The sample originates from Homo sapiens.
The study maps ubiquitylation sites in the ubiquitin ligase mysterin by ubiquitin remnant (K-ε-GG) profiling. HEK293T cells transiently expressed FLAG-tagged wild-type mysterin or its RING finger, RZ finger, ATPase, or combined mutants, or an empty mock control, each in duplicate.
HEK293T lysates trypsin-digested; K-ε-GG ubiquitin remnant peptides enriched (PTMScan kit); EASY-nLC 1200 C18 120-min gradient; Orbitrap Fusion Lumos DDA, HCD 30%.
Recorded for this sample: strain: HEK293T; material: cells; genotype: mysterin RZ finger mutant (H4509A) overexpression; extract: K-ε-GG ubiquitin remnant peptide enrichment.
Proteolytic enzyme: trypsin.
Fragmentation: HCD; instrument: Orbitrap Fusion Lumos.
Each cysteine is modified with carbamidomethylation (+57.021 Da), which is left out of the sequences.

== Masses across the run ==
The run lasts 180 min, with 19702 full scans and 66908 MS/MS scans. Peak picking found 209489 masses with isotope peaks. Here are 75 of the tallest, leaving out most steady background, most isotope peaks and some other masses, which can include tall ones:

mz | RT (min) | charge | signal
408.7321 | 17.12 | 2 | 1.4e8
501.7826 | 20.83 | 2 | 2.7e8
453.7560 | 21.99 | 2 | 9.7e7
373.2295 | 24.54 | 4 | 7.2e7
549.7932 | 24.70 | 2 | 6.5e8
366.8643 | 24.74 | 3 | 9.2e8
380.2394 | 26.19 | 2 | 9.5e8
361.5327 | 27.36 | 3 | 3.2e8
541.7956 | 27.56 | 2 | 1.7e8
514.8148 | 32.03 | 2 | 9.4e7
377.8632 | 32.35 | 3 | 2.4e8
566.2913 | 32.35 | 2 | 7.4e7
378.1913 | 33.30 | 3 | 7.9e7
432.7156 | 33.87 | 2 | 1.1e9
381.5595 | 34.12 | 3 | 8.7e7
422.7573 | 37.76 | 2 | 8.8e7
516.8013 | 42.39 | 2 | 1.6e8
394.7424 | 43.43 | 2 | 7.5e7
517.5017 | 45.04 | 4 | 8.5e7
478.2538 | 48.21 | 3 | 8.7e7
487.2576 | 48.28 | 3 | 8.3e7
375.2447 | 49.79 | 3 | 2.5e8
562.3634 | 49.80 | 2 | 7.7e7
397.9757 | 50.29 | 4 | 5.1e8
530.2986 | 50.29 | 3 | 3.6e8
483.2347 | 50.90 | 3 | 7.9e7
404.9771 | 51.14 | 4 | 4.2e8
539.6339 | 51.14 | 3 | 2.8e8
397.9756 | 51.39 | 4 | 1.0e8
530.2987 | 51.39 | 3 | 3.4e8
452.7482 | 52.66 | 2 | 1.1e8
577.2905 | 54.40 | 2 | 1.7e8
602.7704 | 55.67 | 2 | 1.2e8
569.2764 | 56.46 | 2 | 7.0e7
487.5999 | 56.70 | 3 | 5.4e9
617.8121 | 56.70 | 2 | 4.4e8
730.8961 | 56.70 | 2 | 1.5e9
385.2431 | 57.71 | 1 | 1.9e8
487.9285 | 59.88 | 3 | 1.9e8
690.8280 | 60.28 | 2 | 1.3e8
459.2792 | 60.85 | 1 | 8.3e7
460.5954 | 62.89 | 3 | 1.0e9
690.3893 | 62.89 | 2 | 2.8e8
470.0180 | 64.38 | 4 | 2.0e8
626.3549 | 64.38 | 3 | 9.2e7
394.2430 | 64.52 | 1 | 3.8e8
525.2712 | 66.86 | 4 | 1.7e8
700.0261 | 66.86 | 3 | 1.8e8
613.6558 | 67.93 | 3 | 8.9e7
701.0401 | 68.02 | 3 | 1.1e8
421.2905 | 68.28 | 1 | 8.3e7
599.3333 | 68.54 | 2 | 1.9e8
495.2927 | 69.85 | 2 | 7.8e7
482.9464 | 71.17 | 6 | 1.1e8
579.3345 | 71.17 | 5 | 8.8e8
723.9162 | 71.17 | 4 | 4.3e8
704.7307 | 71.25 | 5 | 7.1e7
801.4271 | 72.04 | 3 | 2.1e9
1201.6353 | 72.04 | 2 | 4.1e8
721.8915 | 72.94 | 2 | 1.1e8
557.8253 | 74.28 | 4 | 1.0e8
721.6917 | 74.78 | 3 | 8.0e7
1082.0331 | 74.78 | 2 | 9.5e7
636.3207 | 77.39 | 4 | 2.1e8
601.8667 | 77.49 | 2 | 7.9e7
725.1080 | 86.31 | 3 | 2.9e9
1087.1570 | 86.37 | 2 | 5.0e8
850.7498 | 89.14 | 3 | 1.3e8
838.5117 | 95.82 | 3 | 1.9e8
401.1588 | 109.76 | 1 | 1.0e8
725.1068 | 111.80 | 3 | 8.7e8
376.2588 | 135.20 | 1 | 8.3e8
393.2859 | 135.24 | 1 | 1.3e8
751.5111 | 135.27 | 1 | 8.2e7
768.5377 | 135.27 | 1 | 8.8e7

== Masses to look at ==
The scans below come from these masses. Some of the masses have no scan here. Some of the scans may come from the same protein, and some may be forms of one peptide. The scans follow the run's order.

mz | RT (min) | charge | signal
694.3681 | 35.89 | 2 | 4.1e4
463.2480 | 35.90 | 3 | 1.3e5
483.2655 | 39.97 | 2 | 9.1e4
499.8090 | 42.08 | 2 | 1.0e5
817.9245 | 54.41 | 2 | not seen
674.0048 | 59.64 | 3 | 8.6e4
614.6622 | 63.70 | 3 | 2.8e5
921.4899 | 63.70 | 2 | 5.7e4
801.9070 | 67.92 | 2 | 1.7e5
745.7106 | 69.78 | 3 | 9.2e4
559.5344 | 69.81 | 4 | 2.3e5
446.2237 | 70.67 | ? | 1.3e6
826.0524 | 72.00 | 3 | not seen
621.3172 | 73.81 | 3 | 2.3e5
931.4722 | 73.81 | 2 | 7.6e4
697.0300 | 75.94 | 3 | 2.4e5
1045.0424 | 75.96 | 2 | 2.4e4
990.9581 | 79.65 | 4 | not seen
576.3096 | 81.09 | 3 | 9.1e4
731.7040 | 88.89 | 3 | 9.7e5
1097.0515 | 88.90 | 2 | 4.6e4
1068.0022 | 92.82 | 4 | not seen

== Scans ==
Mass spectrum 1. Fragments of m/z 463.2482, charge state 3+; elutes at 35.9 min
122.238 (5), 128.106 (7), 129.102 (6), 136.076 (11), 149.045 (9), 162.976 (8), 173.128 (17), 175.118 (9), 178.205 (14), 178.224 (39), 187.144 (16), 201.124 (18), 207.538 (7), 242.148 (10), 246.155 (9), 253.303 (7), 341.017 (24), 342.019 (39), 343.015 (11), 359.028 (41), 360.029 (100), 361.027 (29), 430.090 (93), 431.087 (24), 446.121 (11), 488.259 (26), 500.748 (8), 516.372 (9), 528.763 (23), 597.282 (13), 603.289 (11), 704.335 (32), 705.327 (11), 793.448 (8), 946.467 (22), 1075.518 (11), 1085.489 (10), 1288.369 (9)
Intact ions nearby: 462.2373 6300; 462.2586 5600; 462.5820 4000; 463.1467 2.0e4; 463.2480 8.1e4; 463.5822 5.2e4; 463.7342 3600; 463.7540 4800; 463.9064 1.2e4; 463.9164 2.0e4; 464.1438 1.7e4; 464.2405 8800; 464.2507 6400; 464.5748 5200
Peak annotations:
ion	m/z
y(1) +R	175.118
y(2) +A	246.155
y(4) +NQ	488.259
y(5) +D	603.289
y(6) +T	704.335
y(7) +K(gg)	946.467
b(2) +VT	201.124
y(8)-H2O 2+	528.763
a(2)	173.128
Plausible peptides:
* VTIQK(gg)TDNQAR (0.99)

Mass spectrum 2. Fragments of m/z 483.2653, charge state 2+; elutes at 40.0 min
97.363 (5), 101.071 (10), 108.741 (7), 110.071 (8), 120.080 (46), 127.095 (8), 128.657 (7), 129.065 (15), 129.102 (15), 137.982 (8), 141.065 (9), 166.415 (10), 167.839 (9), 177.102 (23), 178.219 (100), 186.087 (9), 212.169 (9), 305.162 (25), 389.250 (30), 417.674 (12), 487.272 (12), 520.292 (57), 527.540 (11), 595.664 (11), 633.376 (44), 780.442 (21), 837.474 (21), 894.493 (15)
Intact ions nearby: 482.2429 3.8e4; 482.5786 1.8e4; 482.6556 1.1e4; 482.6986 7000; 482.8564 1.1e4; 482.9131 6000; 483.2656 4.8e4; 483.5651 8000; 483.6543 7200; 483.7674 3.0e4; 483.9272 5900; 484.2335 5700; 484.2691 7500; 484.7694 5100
Peak annotations:
ion	m/z
y(2) +K(gg)K	389.250
y(3) +M	520.292
y(4) +L	633.376
y(5) +F	780.442
y(6) +G	837.474
y(7) +G	894.493
b(2) +AG	129.065
b(3) +G	186.087
y(1)-H2O	129.102
a(2)	101.071
internal LMK(gg)	487.272
F immonium	120.080
Plausible peptides:
* AGGFLMK(gg)K (0.95)

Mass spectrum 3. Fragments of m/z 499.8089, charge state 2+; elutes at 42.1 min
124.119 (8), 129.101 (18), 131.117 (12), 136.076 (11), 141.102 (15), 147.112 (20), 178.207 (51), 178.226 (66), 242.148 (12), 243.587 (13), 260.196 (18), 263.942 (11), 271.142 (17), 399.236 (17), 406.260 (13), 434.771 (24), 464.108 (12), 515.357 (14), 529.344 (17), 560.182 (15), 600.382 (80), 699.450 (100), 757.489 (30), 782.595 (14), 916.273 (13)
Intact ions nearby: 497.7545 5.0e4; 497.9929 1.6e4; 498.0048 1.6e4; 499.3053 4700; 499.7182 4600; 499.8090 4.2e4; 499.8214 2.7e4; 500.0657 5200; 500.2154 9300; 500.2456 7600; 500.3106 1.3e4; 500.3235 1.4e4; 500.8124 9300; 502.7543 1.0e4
Peak annotations:
ion	m/z
y(5)	529.344
y(6) +A	600.382
y(7) +V	699.450
b(3) +GK(gg)V	399.236
internal GAL	242.148
Plausible peptides:
* GK(gg)VAGALLR (0.90)

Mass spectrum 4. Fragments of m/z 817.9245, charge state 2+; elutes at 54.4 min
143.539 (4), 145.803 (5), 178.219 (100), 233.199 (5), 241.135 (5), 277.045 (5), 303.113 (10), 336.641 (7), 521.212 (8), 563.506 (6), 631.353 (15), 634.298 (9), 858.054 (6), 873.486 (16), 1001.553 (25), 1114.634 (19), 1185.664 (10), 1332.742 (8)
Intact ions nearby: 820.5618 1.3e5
Peak annotations:
ion	m/z
y(6)	631.353
y(7) +K(gg)	873.486
y(8) +Q	1001.553
y(9) +I	1114.634
y(10) +A	1185.664
y(11) +F	1332.742
b(3) +AAC	303.113
b(5) +FA	521.212
b(6) +I	634.298
Plausible peptides:
* AACFAIQK(gg)GLQASR (0.90)

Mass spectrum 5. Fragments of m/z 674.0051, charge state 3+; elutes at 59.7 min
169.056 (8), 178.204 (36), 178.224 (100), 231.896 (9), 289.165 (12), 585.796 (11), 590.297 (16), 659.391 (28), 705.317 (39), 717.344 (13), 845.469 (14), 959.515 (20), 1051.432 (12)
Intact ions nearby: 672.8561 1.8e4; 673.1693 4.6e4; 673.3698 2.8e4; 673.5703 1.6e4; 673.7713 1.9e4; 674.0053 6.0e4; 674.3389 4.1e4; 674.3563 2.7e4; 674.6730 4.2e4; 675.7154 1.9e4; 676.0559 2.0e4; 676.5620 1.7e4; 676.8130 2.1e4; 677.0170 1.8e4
Peak annotations:
ion	m/z
y(2) +NR	289.165
y(5) +TAE	590.297
y(6) +D	705.317
b(5)	659.391
b(6) +W	845.469
b(7) +N	959.515
Plausible peptides:
* RLEFLWNNK(gg)DTAENR (0.90)

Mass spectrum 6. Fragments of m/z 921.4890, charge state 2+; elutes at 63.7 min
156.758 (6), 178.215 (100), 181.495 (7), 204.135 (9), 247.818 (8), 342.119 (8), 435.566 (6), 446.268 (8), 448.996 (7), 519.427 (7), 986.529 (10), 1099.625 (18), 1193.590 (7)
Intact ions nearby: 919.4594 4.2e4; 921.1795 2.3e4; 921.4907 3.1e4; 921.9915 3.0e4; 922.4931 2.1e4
Peak annotations:
ion	m/z
y(2) +GK	204.135
y(3) +K(gg)	446.268
y(8)	986.529
y(9) +L	1099.625
Plausible peptides:
* EGDLTNLLQNQAVK(gg)GK (0.90)

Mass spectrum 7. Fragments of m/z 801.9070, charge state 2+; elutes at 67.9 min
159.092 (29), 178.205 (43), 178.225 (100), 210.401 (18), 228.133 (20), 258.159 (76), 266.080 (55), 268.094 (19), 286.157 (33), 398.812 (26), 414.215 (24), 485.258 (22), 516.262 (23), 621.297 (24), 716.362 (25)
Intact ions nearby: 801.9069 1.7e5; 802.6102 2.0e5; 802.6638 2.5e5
Peak annotations:
ion	m/z
y(2) +CS	266.080
y(4) +K(gg)L	621.297
b(2) +WV	286.157
b(3) +Q	414.215
b(4) +A	485.258
a(2)	258.159
internal VQ	228.133
internal K(gg)LC	516.262
W immonium	159.092
Plausible peptides:
* WVQAQGALQK(gg)LCS (0.90)

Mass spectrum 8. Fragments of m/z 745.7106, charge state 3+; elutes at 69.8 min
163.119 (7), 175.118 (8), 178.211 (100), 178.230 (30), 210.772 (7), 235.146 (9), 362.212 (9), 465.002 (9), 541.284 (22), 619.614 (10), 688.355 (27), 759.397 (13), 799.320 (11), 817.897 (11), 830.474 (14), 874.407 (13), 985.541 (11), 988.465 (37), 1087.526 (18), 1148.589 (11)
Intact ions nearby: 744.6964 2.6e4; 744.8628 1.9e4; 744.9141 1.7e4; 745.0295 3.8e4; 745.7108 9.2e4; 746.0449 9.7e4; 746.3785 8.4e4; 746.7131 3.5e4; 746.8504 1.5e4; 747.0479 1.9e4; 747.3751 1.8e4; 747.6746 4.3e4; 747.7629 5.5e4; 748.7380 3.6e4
Peak annotations:
ion	m/z
y(1) +R	175.118
y(5)	541.284
y(6) +F	688.355
y(7) +A	759.397
y(8) +D	874.407
y(9) +N	988.465
y(10) +V	1087.526
y(15) 2+	817.897
b(9)	985.541
b(10) +Y	1148.589
Plausible peptides:
* ASLSK(gg)LGDVYVNDAFGTAHR (0.90)

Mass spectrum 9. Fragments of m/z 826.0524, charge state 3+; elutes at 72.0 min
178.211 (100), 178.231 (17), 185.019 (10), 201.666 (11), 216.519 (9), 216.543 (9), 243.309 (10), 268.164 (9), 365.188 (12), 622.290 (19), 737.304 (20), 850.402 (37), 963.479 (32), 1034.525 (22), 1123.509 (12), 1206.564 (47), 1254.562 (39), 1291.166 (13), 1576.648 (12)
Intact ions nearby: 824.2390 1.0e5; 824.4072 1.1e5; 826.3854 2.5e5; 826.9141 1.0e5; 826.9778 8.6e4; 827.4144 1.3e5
Peak annotations:
ion	m/z
y(3) +SMK	365.188
y(6) +AGE	622.290
y(7) +D	737.304
y(8) +L	850.402
y(9) +L	963.479
y(10) +A	1034.525
y(12) +GD	1206.564
b(10)	1123.509
Plausible peptides:
* HGK(gg)ELGGESNFGDALLDAGESMK (0.90)

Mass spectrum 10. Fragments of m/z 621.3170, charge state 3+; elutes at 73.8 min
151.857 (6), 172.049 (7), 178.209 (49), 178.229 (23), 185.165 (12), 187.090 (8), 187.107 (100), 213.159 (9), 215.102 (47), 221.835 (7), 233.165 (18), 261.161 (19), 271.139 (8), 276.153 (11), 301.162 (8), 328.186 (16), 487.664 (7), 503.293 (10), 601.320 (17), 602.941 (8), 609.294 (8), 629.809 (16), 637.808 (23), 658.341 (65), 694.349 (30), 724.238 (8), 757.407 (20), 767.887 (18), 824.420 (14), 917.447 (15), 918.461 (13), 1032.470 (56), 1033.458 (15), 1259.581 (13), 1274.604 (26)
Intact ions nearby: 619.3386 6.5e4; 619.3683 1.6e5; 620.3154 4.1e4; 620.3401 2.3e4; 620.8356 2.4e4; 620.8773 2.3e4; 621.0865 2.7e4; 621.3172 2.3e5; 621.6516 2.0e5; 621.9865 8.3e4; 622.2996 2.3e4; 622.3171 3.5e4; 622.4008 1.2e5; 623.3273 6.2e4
Peak annotations:
ion	m/z
y(2) +EK	276.153
y(5) +PEV	601.320
y(5) 2+	301.162
y(6) +G	658.341
y(7) +V	757.407
y(8) +C	917.447
y(9) +D	1032.470
y(10) +K(gg)	1274.604
y(10) 2+	637.808
y(11) 2+ +L	694.349
y(12) 2+ +F	767.887
y(13) 2+ +L	824.420
b(2) +DV	215.102
b(3) +L	328.186
a(2)	187.107
internal VL-CO	185.165
internal VL	213.159
internal LF-CO	233.165
internal LF	261.161
Plausible peptides:
* DVLFLK(gg)DCVGPEVEK (0.99)

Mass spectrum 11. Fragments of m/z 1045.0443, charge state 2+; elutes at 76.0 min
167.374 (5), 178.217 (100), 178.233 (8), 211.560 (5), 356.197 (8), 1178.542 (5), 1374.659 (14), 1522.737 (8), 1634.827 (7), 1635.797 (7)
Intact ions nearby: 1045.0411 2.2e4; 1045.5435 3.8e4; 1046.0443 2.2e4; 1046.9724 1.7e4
Peak annotations:
ion	m/z
y(8)	1178.542
y(10) +PV	1374.659
y(12) +IF	1634.827
b(3) +LNQ	356.197
Plausible peptides:
* LNQVIFPVSYNDK(gg)FYK (0.85)

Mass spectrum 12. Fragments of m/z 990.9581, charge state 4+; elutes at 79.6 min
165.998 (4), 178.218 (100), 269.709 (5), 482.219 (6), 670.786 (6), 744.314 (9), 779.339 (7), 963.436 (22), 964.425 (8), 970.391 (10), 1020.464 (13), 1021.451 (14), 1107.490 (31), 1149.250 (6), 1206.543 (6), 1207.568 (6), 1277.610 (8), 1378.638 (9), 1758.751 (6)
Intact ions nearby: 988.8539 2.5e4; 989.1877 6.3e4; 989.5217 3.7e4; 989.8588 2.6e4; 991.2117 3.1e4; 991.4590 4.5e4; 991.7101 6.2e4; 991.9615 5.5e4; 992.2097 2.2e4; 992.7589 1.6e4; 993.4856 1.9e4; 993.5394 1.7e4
Peak annotations:
ion	m/z
y(3) +FCR	482.219
y(6) +PAE	779.339
y(8) +PS	963.436
y(9) +G	1020.464
y(10) +S	1107.490
y(11) +V	1206.543
y(12) +A	1277.610
b(8)	970.391
b(11) 2+ +PCL	670.786
b(12) 2+ +F	744.314
Plausible peptides:
* HHYMDGQTPCLFVSSK(gg)ADLPEGVAVSGPSPAEFCR (0.90)

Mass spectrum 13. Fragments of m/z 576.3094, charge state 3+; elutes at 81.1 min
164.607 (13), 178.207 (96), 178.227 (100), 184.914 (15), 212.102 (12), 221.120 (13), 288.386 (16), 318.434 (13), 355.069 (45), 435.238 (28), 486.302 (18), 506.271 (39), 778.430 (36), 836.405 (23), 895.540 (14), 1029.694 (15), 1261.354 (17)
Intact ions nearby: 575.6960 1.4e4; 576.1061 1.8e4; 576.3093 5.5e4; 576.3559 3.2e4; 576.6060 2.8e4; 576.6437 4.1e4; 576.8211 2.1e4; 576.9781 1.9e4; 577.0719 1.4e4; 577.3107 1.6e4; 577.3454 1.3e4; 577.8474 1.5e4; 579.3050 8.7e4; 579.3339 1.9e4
Peak annotations:
ion	m/z
y(3) +PYR	435.238
y(4) +A	506.271
y(7) +GCL	836.405
b(6)	778.430
Plausible peptides:
* RLYIMTLGCLAPYR (0.90)

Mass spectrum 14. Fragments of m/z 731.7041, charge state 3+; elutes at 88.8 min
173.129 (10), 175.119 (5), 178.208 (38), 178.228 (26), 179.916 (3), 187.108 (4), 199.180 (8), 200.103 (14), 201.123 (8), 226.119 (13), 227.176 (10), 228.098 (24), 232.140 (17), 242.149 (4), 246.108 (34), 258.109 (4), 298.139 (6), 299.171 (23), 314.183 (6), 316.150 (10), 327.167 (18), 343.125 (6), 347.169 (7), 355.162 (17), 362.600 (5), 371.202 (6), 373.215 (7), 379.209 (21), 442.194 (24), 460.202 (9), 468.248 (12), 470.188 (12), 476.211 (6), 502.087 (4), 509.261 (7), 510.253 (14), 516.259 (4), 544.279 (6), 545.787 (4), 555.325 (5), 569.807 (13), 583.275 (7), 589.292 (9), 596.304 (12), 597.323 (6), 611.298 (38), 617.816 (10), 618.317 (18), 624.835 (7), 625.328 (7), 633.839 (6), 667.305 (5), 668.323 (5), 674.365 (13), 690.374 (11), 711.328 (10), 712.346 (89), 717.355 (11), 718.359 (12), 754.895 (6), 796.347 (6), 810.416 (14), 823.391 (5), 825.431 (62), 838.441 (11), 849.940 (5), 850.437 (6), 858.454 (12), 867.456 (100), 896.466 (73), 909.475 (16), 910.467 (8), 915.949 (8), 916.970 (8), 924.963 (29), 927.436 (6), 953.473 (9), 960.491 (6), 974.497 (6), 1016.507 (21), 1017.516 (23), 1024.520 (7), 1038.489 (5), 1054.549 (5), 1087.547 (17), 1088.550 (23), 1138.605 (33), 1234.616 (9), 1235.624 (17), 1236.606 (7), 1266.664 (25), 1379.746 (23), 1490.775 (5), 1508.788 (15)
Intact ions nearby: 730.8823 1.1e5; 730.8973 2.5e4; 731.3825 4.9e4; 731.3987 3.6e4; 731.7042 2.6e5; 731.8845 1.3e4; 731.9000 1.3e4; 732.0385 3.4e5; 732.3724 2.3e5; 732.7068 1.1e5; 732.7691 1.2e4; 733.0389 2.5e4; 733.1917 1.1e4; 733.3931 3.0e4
Peak annotations:
ion	m/z
y(1) +R	175.119
y(3) +GF	379.209
y(4) +M	510.253
y(5) +T	611.298
y(6) +T	712.346
y(7) +L	825.431
y(8) +A	896.466
y(9) +K(gg)	1138.605
y(9) 2+	569.807
y(10) +Q	1266.664
y(10) 2+	633.839
y(11) +L	1379.746
y(11) 2+	690.374
y(12) +E	1508.788
y(12) 2+	754.895
y(14) 2+ +PQ	867.456
y(15) 2+ +D	924.963
y(16) 2+ +V	974.497
b(3) +SGT	246.108
b(5) +VD	460.202
b(9)	927.436
y(10)-H2O 2+	624.835
y(10)-NH3 2+	625.328
y(12)-H2O	1490.775
y(13)-NH3 2+	810.416
y(14)-H2O 2+	858.454
y(15)-H2O 2+	915.949
y(17)-NH3 2+	1016.507
b(3)-H2O	228.098
b(4)-H2O	327.167
b(5)-H2O	442.194
b(7)-H2O	667.305
b(8)-H2O	796.347
b(10)-NH3	1038.489
internal TV-CO	173.129
internal TV	201.123
internal PQ	226.119
internal LQ	242.149
internal QE	258.109
internal TVD-H2O	298.139
internal K(gg)A	314.183
internal TVD	316.150
internal PQE	355.162
internal QK(gg)	371.202
internal PQEL	468.248
internal DPQE	470.188
internal LQK(gg)A	555.325
internal PQELQ	596.304
internal PQELQK(gg)	838.441
Plausible peptides:
* SGTVDPQELQK(gg)ALTTMGFR (0.99)

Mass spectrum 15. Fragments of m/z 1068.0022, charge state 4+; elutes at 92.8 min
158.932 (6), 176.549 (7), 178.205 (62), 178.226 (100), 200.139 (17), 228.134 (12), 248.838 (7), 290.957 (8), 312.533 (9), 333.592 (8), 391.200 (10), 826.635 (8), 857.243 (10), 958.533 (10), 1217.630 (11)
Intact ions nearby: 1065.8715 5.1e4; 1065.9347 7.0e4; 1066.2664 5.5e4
Peak annotations:
ion	m/z
y(7)	958.533
y(9) +QM	1217.630
b(2) +NL	228.134
b(3) +Y	391.200
a(2)	200.139
Plausible peptides:
* NLYDSMESKPSVDSGTLEDNTYYTDLLQMK(gg)LDNLNK (0.55)

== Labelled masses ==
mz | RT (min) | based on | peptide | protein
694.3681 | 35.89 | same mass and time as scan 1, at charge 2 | VTIQK(gg)TDNQAR | HSD17B7
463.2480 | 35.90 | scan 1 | VTIQK(gg)TDNQAR | HSD17B7
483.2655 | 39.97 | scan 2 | AGGFLMK(gg)K | PGK1
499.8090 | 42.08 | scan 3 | GK(gg)VAGALLR | FANCI
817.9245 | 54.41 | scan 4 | AACFAIQK(gg)GLQASR | SPTLC1
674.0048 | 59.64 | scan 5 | RLEFLWNNK(gg)DTAENR | GPR155
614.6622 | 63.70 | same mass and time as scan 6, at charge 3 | EGDLTNLLQNQAVK(gg)GK | FANCI
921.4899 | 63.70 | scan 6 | EGDLTNLLQNQAVK(gg)GK | FANCI
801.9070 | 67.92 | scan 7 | WVQAQGALQK(gg)LCS | HAUS5
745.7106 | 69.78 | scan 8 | ASLSK(gg)LGDVYVNDAFGTAHR | PGK1 (or a close relative)
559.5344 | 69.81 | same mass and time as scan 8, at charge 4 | ASLSK(gg)LGDVYVNDAFGTAHR | PGK1 (or a close relative)
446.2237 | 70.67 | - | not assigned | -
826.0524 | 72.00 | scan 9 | HGK(gg)ELGGESNFGDALLDAGESMK | SH3GL1
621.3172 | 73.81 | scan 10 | DVLFLK(gg)DCVGPEVEK | PGK1
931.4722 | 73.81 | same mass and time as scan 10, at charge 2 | DVLFLK(gg)DCVGPEVEK | PGK1
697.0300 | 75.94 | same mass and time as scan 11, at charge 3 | LNQVIFPVSYNDK(gg)FYK | NAA50
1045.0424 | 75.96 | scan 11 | LNQVIFPVSYNDK(gg)FYK | NAA50
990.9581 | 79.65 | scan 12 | HHYMDGQTPCLFVSSK(gg)ADLPEGVAVSGPSPAEFCR | RHOT2
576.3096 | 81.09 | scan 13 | RLYIMTLGCLAPYR | NAA50
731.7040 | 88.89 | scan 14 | SGTVDPQELQK(gg)ALTTMGFR | SRI
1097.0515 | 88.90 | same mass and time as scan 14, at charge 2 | SGTVDPQELQK(gg)ALTTMGFR | SRI
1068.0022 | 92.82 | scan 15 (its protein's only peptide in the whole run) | NLYDSMESKPSVDSGTLEDNTYYTDLLQMK(gg)LDNLNK (uncertain) | SPDL1, if the peptide is right (rests on one peptide)

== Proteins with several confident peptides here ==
- Scans 2, 8 and 10: 3 peptides of Phosphoglycerate kinase 1 (PGK1, P00558). These scans cover residues 92-106, 152-171 and 185-192 of its 417 residues. 1 of the peptides could also come from a close relative.
- Scans 3 and 6: 2 peptides of Fanconi anemia group I protein (FANCI, Q9NVI1). These scans cover residues 26-48 of its 1328 residues.
- Scans 11 and 13: 2 peptides of N-alpha-acetyltransferase 50 (NAA50, Q9GZZ1). These scans cover residues 22-37 and 71-84 of its 169 residues.